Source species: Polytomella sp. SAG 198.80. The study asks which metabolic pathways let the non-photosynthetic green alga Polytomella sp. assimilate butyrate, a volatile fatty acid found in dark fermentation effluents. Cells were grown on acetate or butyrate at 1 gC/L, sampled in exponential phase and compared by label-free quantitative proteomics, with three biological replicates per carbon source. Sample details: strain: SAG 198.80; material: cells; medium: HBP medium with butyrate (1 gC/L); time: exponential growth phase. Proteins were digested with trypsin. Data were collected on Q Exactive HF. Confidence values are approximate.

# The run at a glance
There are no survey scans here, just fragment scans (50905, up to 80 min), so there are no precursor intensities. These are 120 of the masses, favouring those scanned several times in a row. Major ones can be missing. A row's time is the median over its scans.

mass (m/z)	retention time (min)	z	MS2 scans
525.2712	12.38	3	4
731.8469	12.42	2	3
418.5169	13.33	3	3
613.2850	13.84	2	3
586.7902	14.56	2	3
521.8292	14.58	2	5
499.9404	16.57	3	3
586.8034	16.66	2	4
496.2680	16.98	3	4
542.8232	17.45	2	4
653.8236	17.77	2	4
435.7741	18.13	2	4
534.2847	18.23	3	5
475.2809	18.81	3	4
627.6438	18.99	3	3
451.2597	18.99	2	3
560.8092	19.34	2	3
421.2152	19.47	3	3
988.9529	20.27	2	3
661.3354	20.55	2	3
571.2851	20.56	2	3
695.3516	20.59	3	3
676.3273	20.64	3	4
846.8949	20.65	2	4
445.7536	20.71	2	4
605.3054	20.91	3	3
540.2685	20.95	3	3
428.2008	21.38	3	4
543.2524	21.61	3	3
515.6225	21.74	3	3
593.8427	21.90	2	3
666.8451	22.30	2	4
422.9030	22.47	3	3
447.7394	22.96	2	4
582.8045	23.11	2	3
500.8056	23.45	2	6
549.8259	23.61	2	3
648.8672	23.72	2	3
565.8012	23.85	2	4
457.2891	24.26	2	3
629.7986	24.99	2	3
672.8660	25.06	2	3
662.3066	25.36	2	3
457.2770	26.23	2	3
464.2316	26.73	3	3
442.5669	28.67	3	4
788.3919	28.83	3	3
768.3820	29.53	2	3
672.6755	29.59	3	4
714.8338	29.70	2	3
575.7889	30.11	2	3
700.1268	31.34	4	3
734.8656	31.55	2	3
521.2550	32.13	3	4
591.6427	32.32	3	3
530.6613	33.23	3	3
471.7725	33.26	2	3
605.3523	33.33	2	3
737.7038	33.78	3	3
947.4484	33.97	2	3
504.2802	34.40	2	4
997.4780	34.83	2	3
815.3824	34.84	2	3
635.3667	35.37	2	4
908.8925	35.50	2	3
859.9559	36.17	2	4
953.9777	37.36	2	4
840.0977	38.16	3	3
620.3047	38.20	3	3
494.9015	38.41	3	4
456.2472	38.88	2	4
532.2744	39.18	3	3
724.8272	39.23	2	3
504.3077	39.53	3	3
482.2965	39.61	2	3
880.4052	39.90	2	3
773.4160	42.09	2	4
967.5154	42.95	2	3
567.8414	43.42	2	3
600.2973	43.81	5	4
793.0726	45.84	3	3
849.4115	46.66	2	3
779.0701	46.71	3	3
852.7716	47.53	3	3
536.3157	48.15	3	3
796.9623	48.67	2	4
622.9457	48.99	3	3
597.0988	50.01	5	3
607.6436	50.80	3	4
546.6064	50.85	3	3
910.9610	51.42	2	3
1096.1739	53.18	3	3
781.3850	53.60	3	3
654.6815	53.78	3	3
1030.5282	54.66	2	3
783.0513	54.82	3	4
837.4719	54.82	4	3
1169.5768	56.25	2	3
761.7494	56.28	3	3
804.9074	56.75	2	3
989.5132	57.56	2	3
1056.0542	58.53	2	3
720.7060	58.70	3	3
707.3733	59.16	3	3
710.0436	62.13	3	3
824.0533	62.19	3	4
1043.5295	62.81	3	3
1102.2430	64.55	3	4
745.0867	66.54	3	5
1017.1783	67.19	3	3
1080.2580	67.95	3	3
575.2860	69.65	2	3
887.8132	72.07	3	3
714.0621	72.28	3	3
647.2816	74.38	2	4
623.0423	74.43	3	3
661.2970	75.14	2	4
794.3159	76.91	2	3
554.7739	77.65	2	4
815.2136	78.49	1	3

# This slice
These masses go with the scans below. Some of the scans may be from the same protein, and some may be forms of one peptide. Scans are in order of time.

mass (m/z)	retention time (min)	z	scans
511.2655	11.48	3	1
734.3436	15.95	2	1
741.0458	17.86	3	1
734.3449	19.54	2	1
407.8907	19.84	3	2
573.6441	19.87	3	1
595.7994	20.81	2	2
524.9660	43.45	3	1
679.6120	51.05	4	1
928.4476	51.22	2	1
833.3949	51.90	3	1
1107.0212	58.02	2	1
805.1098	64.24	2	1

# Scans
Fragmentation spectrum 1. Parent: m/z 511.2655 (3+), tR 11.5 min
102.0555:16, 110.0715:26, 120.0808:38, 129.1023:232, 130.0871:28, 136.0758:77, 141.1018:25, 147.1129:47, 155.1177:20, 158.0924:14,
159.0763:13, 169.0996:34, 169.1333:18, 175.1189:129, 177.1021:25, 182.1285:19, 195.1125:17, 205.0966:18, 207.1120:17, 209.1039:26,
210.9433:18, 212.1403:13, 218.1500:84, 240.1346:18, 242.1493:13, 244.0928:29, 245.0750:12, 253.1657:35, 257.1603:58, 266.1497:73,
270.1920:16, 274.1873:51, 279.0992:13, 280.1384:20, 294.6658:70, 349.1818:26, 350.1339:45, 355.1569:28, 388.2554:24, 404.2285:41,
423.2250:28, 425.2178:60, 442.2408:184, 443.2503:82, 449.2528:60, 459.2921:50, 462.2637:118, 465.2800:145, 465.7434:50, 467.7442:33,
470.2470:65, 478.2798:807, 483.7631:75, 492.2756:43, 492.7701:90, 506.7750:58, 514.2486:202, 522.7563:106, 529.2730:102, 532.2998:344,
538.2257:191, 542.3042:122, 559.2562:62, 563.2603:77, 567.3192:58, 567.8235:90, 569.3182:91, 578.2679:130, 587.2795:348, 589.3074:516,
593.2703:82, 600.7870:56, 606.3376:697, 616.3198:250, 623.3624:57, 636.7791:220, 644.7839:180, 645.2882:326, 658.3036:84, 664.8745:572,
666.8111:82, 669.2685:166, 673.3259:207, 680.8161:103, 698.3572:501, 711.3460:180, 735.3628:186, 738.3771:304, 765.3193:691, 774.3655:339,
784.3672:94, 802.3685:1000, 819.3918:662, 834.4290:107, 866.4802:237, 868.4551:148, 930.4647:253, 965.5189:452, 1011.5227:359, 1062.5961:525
Proposed sequence: RAGANVEVASVESSR, probability 90%
Ion assignments:
175.1189 y1
349.1818 y3
735.3628 y7
834.4290 y8
470.2470 b5
569.3182 b6
698.3572 b7
868.4551 b9
158.0924 y1-NH3
102.0555 imm E

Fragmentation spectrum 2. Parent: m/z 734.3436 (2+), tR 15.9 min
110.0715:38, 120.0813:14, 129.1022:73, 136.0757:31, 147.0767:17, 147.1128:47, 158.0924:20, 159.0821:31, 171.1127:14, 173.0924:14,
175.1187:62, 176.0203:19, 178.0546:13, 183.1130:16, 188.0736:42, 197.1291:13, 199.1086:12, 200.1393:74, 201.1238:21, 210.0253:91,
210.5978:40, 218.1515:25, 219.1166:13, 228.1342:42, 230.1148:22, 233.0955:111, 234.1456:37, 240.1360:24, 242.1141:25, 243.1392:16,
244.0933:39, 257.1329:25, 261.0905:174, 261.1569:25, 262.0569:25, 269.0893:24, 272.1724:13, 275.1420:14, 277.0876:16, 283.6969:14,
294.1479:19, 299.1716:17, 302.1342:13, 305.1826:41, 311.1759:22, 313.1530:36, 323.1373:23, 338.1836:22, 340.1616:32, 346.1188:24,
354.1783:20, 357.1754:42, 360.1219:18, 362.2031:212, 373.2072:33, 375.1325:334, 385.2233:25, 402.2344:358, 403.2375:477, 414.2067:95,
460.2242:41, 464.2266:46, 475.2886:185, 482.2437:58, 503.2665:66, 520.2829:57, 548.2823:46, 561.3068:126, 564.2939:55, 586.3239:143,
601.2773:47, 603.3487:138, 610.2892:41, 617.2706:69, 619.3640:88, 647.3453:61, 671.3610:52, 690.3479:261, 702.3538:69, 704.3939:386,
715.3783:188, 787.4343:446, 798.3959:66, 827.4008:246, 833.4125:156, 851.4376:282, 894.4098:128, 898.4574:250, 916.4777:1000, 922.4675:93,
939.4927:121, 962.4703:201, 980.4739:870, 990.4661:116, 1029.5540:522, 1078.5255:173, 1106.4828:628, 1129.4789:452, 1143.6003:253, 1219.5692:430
Proposed sequence: MENLEM(+15.99)TQLGSAK, probability 99%
Ion assignments:
147.1128 y1
218.1515 y2
305.1826 y3
362.2031 y4
475.2886 y5
603.3487 y6
704.3939 y7
851.4376 y8
980.4739 y9
261.0905 b2
375.1325 b3
617.2706 b5
1106.4828 b9
129.1022 y1-H2O
200.1393 y2-H2O
201.1238 y2-NH3
586.3239 y6-NH3
787.4343 y8-CH4SO
833.4125 y8-H2O
916.4777 y9-CH4SO
962.4703 y9-H2O
1029.5540 y10-CH4SO
1143.6003 y11-CH4SO
233.0955 a2
299.1716 internal QLG
357.1754 internal ENL

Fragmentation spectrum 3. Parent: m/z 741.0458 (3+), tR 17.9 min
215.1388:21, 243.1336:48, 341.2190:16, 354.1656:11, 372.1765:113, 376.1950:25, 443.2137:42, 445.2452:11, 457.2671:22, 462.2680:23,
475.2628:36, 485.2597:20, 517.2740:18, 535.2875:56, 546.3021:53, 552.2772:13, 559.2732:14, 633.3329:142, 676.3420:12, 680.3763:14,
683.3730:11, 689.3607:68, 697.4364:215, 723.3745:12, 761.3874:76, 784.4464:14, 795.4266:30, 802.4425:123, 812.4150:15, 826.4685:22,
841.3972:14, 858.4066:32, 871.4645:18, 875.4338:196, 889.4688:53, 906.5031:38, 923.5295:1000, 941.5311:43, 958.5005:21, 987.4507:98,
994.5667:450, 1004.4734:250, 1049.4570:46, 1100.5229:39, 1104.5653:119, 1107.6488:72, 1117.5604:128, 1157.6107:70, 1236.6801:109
Proposed sequence: KATAYPGISSQLENQSAVNSR, probability 99%
Ion assignments:
376.1950 y3
475.2628 y4
546.3021 y5
633.3329 y6
761.3874 y7
875.4338 y8
1004.4734 y9
1117.5604 y10
559.2732 y10^2+
535.2875 b5
689.3607 b7
802.4425 b8
889.4688 b9
445.2452 b9^2+
1104.5653 b11
858.4066 y8-NH3
987.4507 y9-NH3
1100.5229 y10-NH3
517.2740 b5-H2O
784.4464 b8-H2O
871.4645 b9-H2O
958.5005 b10-H2O
Probably co-isolated: LEEIAPEPSLRPK, 2+, precursor 739.91. Ions: b2 243.1336, b3 372.1765, b4 485.2597, y6 697.4364, y8 923.5295, y9 994.5667, y10 1107.6488

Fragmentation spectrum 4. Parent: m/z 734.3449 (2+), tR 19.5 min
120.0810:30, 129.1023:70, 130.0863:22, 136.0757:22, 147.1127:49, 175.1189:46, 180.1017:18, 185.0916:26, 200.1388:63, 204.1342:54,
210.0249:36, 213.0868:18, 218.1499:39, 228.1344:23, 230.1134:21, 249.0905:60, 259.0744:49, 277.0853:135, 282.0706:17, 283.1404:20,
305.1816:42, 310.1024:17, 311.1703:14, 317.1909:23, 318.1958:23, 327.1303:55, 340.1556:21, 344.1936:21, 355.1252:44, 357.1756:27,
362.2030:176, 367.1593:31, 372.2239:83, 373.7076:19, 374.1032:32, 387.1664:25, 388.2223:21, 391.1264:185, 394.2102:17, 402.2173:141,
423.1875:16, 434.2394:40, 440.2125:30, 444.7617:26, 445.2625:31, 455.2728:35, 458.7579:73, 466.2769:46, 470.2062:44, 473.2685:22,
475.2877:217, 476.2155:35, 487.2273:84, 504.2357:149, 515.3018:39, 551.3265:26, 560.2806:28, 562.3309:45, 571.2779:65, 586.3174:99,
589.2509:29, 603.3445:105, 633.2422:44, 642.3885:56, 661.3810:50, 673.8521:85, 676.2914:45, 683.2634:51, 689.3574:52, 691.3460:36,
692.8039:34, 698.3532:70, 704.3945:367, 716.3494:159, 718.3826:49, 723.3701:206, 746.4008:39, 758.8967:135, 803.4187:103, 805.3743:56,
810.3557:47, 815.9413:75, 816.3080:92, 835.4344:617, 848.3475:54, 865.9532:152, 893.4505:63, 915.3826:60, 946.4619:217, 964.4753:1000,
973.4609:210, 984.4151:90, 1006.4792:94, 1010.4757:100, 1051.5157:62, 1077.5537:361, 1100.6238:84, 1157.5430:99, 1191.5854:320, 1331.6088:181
The same precursor as scan 2, but 4 min later. A modification may sit on another residue here, which would move the fragments between the two sites. Shared peaks include that scan's y1, y2, y3, y4, y5, y6 and y7.
Proposed sequence: M(+15.99)ENLEMTQLGSAK, probability 99%
Ion assignments:
147.1127 y1
218.1499 y2
305.1816 y3
362.2030 y4
475.2877 y5
603.3445 y6
704.3945 y7
835.4344 y8
964.4753 y9
1077.5537 y10
277.0853 b2
391.1264 b3
129.1023 y1-H2O
130.0863 y1-NH3
200.1388 y2-H2O
344.1936 y4-H2O
586.3174 y6-NH3
946.4619 y9-H2O
213.0868 b2-CH4SO
259.0744 b2-H2O
327.1303 b3-CH4SO
374.1032 b3-NH3
440.2125 b4-CH4SO
249.0905 a2
228.1344 internal NL
230.1134 internal TQ
357.1756 internal ENL

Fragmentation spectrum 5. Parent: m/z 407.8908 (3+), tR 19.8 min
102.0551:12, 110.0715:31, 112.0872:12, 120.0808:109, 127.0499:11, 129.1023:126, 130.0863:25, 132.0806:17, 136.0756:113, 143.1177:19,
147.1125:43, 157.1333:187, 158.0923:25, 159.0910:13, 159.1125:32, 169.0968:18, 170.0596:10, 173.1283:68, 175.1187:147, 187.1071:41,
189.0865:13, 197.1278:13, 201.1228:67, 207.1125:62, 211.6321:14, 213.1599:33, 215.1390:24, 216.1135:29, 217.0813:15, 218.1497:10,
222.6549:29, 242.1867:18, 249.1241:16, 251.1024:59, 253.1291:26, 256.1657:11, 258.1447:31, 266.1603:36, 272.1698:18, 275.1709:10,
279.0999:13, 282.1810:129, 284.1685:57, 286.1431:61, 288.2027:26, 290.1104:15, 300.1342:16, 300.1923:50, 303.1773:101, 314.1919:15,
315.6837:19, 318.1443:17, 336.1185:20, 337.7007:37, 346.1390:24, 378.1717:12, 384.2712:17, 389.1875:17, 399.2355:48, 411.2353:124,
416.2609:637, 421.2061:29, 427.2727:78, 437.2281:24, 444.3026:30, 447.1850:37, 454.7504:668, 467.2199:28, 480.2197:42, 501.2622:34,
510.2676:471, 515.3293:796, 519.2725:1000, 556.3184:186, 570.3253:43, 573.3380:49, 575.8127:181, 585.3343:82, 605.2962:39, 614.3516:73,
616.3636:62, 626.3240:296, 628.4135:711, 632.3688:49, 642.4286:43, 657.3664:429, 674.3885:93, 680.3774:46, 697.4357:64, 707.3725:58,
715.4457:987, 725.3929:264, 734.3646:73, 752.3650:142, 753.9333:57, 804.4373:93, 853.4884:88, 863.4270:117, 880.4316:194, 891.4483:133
Proposed sequence: ALESFTELRR, probability 99%
Ion assignments:
175.1187 y1
444.3026 y3
222.6549 y3^2+
573.3380 y4
674.3885 y5
337.7007 y5^2+
411.2353 y6^2+
454.7504 y7^2+
519.2725 y8^2+
575.8127 y9^2+
891.4483 b8
158.0923 y1-NH3
314.1919 y2-NH3
427.2727 y3-NH3
556.3184 y4-NH3
657.3664 y5-NH3
804.4373 y6-NH3
510.2676 y8-H2O^2+
157.1333 a2
399.2355 internal ELR
102.0551 imm E
112.0872 imm R-NH3
120.0808 imm F

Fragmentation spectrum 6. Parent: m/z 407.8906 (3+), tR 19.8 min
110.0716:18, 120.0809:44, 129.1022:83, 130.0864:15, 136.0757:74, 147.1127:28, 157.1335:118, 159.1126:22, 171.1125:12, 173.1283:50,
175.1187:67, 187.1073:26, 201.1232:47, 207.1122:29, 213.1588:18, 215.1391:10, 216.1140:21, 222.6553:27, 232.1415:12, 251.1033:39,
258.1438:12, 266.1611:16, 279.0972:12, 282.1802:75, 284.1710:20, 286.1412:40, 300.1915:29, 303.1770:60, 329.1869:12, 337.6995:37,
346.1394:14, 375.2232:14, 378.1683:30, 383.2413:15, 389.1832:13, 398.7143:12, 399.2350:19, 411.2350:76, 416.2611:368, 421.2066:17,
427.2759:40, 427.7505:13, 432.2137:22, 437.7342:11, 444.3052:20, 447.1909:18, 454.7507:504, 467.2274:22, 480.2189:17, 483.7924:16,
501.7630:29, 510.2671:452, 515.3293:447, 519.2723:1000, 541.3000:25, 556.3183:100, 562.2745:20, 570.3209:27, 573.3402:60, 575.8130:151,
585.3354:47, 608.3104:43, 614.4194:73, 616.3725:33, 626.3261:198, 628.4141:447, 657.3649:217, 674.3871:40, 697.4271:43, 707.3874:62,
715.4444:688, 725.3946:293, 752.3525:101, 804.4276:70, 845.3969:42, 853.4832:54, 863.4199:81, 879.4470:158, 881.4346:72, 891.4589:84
Same precursor as scan 5 and at about the same time. Recurring here: that scan's y3^2+, y4, y5, y5^2+, y6^2+, y7^2+, y8^2+ and y9^2+.
Proposed sequence: ALESFTELRR, probability 99%
Ion assignments:
175.1187 y1
444.3052 y3
222.6553 y3^2+
573.3402 y4
674.3871 y5
337.6995 y5^2+
411.2350 y6^2+
454.7507 y7^2+
519.2723 y8^2+
575.8130 y9^2+
427.2759 y3-NH3
556.3183 y4-NH3
657.3649 y5-NH3
329.1869 y5-NH3^2+
804.4276 y6-NH3
510.2671 y8-H2O^2+
157.1335 a2
378.1683 internal FTE
399.2350 internal ELR
120.0809 imm F

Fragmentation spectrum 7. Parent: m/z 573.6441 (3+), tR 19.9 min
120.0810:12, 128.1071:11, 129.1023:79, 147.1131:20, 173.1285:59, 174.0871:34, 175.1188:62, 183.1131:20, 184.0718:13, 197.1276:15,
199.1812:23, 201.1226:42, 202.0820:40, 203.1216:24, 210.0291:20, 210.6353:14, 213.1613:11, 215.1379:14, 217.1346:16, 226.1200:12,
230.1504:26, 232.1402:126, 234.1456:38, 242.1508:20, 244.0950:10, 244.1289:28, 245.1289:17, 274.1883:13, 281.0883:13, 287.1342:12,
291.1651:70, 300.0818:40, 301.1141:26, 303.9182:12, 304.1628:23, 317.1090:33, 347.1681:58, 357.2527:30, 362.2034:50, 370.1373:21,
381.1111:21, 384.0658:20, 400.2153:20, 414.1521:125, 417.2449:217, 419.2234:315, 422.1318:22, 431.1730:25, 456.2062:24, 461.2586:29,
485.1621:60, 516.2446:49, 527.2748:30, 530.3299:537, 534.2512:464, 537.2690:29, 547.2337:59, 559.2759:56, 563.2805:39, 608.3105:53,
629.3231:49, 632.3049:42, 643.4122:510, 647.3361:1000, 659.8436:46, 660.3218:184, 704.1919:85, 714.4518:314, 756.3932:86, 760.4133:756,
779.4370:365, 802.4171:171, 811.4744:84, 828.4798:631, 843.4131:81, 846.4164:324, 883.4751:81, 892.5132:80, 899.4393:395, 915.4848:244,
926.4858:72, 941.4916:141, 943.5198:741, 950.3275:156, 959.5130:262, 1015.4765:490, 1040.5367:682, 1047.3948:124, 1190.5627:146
Proposed sequence: VTVTKDDSIILDGAGSK, probability 99%
Ion assignments:
147.1131 y1
234.1456 y2
291.1651 y3
362.2034 y4
419.2234 y5
534.2512 y6
647.3361 y7
760.4133 y8
659.8436 y13^2+
201.1226 b2
846.4164 b8
959.5130 b9
129.1023 y1-H2O
516.2446 y6-H2O
629.3231 y7-H2O
943.5198 y10-NH3
183.1131 b2-H2O
941.4916 b9-H2O
173.1285 a2
301.1141 internal DGAG
431.1730 internal DDSI

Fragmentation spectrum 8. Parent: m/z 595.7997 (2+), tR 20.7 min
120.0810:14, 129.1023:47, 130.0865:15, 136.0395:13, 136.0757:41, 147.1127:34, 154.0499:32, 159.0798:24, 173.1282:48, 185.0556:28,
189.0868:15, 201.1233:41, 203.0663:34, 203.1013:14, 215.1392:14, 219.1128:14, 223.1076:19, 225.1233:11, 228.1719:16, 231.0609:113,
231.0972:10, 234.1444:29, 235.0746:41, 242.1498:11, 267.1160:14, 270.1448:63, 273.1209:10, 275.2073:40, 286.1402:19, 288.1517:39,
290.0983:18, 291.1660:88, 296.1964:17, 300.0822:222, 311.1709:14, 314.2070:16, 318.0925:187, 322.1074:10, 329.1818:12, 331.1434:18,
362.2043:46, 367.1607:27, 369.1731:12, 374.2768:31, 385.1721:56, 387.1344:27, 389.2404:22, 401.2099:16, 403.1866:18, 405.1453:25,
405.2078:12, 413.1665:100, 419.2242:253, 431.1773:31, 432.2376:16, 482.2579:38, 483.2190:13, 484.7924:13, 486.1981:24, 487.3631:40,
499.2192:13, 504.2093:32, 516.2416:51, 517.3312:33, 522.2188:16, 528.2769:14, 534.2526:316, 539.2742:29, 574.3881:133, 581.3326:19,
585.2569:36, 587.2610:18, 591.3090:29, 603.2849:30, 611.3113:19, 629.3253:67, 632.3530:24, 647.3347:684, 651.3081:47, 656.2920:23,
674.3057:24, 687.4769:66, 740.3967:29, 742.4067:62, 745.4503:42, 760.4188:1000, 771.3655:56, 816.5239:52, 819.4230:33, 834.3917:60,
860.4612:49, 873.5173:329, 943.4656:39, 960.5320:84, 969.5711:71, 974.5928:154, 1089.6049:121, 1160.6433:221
Against scan 7, this peptide measures about 528.33 Da lighter. The peaks in common include scan 7's y1, y2, y3, y4, y5, y6, y7 and y8. Shifted by that mass: scan 7's b8 to 318.0925 (b3 here), b9 to 431.1773 (b4 here).
Proposed sequence: DDSIILDGAGSK, probability 99%
Ion assignments:
147.1127 y1
234.1444 y2
291.1660 y3
362.2043 y4
419.2242 y5
534.2526 y6
647.3347 y7
760.4188 y8
960.5320 y10
231.0609 b2
318.0925 b3
431.1773 b4
129.1023 y1-H2O
130.0865 y1-NH3
401.2099 y5-H2O
516.2416 y6-H2O
629.3253 y7-H2O
742.4067 y8-H2O
300.0822 b3-H2O
413.1665 b4-H2O
203.0663 a2
290.0983 a3
173.1282 internal SI-CO
201.1233 internal SI
273.1209 internal GAGS
286.1402 internal LDG
296.1964 internal SII-H2O
314.2070 internal SII

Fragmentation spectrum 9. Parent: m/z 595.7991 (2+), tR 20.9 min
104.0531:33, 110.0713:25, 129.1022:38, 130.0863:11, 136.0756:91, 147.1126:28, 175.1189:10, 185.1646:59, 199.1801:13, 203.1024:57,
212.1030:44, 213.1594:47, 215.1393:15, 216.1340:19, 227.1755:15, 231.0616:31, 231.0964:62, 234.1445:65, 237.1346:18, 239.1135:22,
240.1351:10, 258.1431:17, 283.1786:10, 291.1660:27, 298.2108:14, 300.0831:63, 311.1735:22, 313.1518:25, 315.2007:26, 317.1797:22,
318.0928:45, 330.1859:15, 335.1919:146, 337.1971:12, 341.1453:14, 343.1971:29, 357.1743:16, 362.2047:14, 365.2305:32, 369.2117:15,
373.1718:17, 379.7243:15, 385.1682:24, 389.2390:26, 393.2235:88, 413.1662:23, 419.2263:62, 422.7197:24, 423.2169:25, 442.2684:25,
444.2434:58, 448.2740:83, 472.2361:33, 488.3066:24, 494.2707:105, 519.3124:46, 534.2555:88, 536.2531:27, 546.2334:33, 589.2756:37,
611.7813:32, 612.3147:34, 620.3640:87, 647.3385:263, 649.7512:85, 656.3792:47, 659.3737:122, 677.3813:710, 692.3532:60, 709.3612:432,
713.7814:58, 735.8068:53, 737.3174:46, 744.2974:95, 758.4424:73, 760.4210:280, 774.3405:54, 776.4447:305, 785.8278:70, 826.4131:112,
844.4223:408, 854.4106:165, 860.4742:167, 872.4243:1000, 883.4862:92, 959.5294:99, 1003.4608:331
The same precursor as scan 8 and at about the same time. Recurring here: scan 8's y1, y2, y3, y4, y5, y6, y7 and y8.
Proposed sequence: DDSIILDGAGSK, probability 90%
Ion assignments:
147.1126 y1
234.1445 y2
291.1660 y3
362.2047 y4
419.2263 y5
534.2555 y6
647.3385 y7
760.4210 y8
231.0616 b2
318.0928 b3
129.1022 y1-H2O
130.0863 y1-NH3
216.1340 y2-H2O
300.0831 b3-H2O
413.1662 b4-H2O

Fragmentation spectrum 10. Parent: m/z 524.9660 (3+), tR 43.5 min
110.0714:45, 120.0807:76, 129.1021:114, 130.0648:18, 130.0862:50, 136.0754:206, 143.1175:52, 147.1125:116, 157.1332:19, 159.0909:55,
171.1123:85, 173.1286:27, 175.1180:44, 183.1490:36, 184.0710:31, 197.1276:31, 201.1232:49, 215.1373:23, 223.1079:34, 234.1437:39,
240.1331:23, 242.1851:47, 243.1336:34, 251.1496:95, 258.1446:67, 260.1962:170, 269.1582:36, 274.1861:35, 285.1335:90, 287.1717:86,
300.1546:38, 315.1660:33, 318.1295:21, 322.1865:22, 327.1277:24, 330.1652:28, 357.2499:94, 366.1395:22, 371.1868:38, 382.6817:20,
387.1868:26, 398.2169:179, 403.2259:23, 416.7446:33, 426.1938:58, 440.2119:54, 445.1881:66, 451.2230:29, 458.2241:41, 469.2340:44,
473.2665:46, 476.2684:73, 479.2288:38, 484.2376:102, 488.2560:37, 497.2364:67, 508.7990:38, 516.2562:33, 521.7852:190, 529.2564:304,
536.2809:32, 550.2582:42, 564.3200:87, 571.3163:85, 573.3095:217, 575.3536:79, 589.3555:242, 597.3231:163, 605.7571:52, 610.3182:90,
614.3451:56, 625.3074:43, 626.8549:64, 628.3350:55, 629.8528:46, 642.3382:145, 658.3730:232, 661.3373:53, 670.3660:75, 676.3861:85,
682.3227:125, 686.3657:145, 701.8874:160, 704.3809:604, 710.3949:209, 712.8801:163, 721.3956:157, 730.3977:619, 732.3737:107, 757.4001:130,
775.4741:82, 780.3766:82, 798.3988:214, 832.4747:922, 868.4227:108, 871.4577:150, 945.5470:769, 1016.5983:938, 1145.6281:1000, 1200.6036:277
Proposed sequence: LGSGLEALKDLSELK, probability 99%
Ion assignments:
147.1125 y1
260.1962 y2
476.2684 y4
589.3555 y5
704.3809 y6
832.4747 y7
416.7446 y7^2+
945.5470 y8
1016.5983 y9
508.7990 y9^2+
1145.6281 y10
658.3730 y12^2+
701.8874 y13^2+
730.3977 y14^2+
171.1123 b2
258.1446 b3
315.1660 b4
628.3350 b7
129.1021 y1-H2O
130.0862 y1-NH3
242.1851 y2-H2O
686.3657 y6-H2O
564.3200 y10-H2O^2+
721.3956 y14-H2O^2+
240.1331 b3-H2O
610.3182 b7-H2O
143.1175 a2
287.1717 a4
173.1286 internal LS-CO
201.1232 internal LS
215.1373 internal LE-CO
243.1336 internal LE
300.1546 internal GLE
330.1652 internal LSE
387.1868 internal SGLE
445.1881 internal DLSE

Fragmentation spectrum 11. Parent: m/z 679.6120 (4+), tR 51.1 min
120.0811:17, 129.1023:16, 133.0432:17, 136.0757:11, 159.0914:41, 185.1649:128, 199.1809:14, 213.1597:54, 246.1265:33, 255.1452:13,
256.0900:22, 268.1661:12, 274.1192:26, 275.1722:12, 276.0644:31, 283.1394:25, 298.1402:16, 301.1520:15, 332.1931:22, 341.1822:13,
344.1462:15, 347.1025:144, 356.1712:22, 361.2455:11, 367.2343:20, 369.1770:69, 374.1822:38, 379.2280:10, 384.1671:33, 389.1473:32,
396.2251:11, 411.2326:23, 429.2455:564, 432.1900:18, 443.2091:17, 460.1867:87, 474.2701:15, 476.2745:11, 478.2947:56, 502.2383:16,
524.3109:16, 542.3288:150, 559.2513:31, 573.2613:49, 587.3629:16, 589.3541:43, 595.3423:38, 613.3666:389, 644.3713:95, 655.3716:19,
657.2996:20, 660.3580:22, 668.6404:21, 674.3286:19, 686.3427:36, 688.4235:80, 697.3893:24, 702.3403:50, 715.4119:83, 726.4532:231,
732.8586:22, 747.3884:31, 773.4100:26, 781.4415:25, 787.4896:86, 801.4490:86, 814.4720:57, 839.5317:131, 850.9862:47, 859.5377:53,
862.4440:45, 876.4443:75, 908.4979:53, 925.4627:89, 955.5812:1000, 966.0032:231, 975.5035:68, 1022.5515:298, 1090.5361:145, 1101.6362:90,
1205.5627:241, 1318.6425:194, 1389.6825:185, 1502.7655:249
Proposed sequence: IVADC(+57.02)LIDDVKDKEFDLIALPGGAK, probability 99%
Ion assignments:
275.1722 y3
332.1931 y4
429.2455 y5
542.3288 y6
613.3666 y7
726.4532 y8
839.5317 y9
1101.6362 y11
801.4490 y15^2+
850.9862 y16^2+
908.4979 y17^2+
966.0032 y18^2+
1022.5515 y19^2+
213.1597 b2
559.2513 b5
129.1023 y1-H2O
185.1649 a2
268.1661 internal LPG
283.1394 internal PGGA
344.1462 internal IDD
347.1025 internal ADC(+57.02)
389.1473 internal DC(+57.02)L
460.1867 internal ADC(+57.02)L
120.0811 imm F
133.0432 imm C(cam)
Probably co-isolated: AGSWPAVVLDTLK, 2+, precursor 678.88. Ions: y3 361.2455, y4 476.2745, y5 589.3541, y6 688.4235, y7 787.4896, y9 955.5812

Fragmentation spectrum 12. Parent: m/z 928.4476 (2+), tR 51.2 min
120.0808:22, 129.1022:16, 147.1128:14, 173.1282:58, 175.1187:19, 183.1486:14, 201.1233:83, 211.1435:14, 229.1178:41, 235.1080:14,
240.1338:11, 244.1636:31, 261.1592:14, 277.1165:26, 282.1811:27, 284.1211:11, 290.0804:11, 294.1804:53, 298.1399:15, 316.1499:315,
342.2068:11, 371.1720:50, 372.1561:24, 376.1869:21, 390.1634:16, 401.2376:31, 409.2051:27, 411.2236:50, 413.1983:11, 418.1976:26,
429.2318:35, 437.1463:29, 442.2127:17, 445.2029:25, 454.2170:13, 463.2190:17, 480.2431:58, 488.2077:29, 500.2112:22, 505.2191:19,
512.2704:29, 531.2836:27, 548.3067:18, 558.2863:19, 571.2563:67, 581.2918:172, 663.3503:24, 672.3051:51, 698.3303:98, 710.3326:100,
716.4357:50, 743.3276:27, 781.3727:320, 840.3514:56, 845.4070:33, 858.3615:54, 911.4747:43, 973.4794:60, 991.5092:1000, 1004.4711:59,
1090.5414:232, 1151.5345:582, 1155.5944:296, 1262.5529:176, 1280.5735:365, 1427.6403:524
Proposed sequence: SLDLFEC(+57.02)PIAETADFK, probability 90%
Ion assignments:
147.1128 y1
294.1804 y2
409.2051 y3
480.2431 y4
581.2918 y5
710.3326 y6
781.3727 y7
991.5092 y9
1151.5345 y10
1280.5735 y11
1427.6403 y12
201.1233 b2
316.1499 b3
429.2318 b4
129.1022 y1-H2O
463.2190 y4-NH3
1262.5529 y11-H2O
298.1399 b3-H2O
411.2236 b4-H2O
558.2863 b5-H2O
173.1282 a2
401.2376 a4
183.1486 internal PI-CO
211.1435 internal PI
229.1178 internal LD
261.1592 internal LF
277.1165 internal FE
282.1811 internal PIA
290.0804 internal EC(+57.02)
371.1720 internal C(+57.02)PI
376.1869 internal DLF
437.1463 internal FEC(+57.02)
442.2127 internal C(+57.02)PIA
512.2704 internal PIAET
120.0808 imm F

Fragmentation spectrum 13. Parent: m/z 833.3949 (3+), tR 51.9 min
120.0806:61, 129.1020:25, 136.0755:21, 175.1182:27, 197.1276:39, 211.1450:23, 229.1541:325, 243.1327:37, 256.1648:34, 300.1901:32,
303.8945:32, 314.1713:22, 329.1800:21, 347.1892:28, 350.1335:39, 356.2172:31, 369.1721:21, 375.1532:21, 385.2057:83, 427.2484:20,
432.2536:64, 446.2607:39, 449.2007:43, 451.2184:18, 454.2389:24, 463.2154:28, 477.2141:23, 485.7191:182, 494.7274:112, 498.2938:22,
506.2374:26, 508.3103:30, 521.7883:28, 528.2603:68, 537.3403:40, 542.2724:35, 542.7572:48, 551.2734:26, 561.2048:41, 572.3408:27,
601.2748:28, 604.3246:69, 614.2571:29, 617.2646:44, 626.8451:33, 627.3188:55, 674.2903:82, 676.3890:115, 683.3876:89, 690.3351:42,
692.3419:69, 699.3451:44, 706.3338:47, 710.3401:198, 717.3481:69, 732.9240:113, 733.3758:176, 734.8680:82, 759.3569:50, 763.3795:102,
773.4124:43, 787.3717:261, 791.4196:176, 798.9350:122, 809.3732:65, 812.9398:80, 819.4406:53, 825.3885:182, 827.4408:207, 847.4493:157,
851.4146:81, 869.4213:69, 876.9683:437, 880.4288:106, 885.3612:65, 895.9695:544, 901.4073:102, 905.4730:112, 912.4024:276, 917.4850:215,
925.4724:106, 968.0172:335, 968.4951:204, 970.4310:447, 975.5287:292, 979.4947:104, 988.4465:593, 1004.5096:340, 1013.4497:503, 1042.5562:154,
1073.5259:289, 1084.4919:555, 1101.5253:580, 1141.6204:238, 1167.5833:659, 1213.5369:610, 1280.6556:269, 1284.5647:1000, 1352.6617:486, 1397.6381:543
Proposed sequence: ERC(+57.02)DLLNSIIAEATSDYDREK, probability 99%
Ion assignments:
432.2536 y3
710.3401 y5
825.3885 y6
912.4024 y7
1013.4497 y8
1084.4919 y9
542.7572 y9^2+
1213.5369 y10
1284.5647 y11
1397.6381 y12
561.2048 b4
674.2903 b5
787.3717 b6
901.4073 b7
451.2184 b7^2+
988.4465 b8
494.7274 b8^2+
1101.5253 b9
551.2734 b9^2+
129.1020 y1-H2O
692.3419 y5-H2O
690.3351 y12-H2O^2+
970.4310 b8-H2O
485.7191 b8-H2O^2+
542.2724 b9-H2O^2+
699.3451 b12-NH3^2+
734.8680 b13-NH3^2+
314.1713 internal IAE
385.2057 internal IAEA
136.0755 imm Y

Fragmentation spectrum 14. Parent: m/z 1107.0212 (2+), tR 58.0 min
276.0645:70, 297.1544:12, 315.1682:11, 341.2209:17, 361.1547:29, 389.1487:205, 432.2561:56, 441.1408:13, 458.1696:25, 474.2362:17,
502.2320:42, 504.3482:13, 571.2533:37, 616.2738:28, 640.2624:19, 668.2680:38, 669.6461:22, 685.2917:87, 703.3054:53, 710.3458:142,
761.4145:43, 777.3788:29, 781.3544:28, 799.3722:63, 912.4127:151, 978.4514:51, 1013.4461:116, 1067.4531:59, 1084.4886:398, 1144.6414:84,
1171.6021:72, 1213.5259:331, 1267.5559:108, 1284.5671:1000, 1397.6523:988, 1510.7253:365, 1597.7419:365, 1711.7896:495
Against scan 13, the neutral mass is about 285.14 Da lighter. Recurring here: scan 13's y3, y5, y7, y8, y9, y10, y11 and y12. Shifted by that mass: scan 13's b4 to 276.0645 (b2 here), b5 to 389.1487 (b3 here), b6 to 502.2320 (b4 here), b7 to 616.2738 (b5 here), b8 to 703.3054 (b6 here).
Proposed sequence: C(+57.02)DLLNSIIAEATSDYDREK, probability 99%
Ion assignments:
432.2561 y3
710.3458 y5
912.4127 y7
1013.4461 y8
1084.4886 y9
1213.5259 y10
1284.5671 y11
1397.6523 y12
1510.7253 y13
276.0645 b2
389.1487 b3
502.2320 b4
616.2738 b5
703.3054 b6
1067.4531 y9-NH3
685.2917 b6-H2O
361.1547 a3
474.2362 a4
297.1544 internal LNS-H2O
315.1682 internal LNS

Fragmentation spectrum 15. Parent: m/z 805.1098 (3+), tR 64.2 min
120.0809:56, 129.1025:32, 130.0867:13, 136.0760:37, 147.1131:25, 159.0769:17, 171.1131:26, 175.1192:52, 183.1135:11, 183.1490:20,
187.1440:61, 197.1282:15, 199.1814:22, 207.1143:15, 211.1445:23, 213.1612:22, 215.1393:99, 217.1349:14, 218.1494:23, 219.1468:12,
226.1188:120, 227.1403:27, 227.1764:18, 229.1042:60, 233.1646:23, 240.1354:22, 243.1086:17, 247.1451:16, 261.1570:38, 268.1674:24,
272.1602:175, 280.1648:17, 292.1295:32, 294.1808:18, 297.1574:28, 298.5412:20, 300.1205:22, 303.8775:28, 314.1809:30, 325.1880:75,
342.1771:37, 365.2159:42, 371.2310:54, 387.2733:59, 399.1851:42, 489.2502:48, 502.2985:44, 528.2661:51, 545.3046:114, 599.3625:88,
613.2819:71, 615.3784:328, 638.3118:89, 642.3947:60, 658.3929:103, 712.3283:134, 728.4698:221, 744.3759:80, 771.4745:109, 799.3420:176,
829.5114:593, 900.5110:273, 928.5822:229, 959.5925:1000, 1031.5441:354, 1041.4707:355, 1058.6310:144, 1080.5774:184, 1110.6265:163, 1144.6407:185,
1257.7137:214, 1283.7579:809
Proposed sequence: SALVPIGEGSEEIEAVTIIDVLR isolated at M+3, probability 90%
Ion assignments:
175.1192 y1
387.2733 y3
502.2985 y4
615.3784 y5
728.4698 y6
829.5114 y7
928.5822 y8
159.0769 b2
272.1602 b3
371.2310 b4
268.1674 internal PIG

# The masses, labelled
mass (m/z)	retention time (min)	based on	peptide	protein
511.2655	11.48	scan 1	RAGANVEVASVESSR	DJ-1/PfpI domain-containing protein (A0A7S0YN02)
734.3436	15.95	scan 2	MENLEM(+15.99)TQLGSAK	Uncharacterized protein (A0A7S0V829)
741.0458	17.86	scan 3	KATAYPGISSQLENQSAVNSR	DJ-1/PfpI domain-containing protein (A0A7S0YN02)
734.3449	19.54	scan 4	M(+15.99)ENLEMTQLGSAK	Uncharacterized protein (A0A7S0V829)
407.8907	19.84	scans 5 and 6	ALESFTELRR	U2A'/phosphoprotein 32 family A C-terminal domain-containing protein (A0A7S0YF82)
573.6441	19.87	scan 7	VTVTKDDSIILDGAGSK	Uncharacterized protein (A0A7S0V829)
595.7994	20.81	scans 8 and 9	DDSIILDGAGSK	Uncharacterized protein (A0A7S0V829)
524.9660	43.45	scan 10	LGSGLEALKDLSELK	U2A'/phosphoprotein 32 family A C-terminal domain-containing protein (A0A7S0YF82)
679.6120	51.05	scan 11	IVADC(+57.02)LIDDVKDKEFDLIALPGGAK	DJ-1/PfpI domain-containing protein (A0A7S0YN02)
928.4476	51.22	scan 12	SLDLFEC(+57.02)PIAETADFK	U2A'/phosphoprotein 32 family A C-terminal domain-containing protein (A0A7S0YF82)
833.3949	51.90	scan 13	ERC(+57.02)DLLNSIIAEATSDYDREK	Uncharacterized protein (A0A7S0V829)
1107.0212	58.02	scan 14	C(+57.02)DLLNSIIAEATSDYDREK	Uncharacterized protein (A0A7S0V829)
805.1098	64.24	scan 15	SALVPIGEGSEEIEAVTIIDVLR isolated at M+3	DJ-1/PfpI domain-containing protein (A0A7S0YN02)

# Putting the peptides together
- Scans 1, 3, 11 and 15: 4 peptides of DJ-1/PfpI domain-containing protein (PPAR00522_LOCUS13917, A0A7S0YN02, Polytomella parva). These scans cover residues 53-90, 100-124 and 170-190 of its 238 residues.
- Scans 2, 4, 7, 8, 9, 13 and 14: 5 peptides of Uncharacterized protein (PPAR00522_LOCUS16354, A0A7S0V829, Polytomella parva). These scans cover residues 336-348, 350-366 and 371-391 of its 409 residues.
- Scans 5, 6, 10 and 12: 3 peptides of U2A'/phosphoprotein 32 family A C-terminal domain-containing protein (PPAR00522_LOCUS3461, A0A7S0YF82, Polytomella parva). These scans cover residues 55-64, 94-108 and 133-148 of its 245 residues.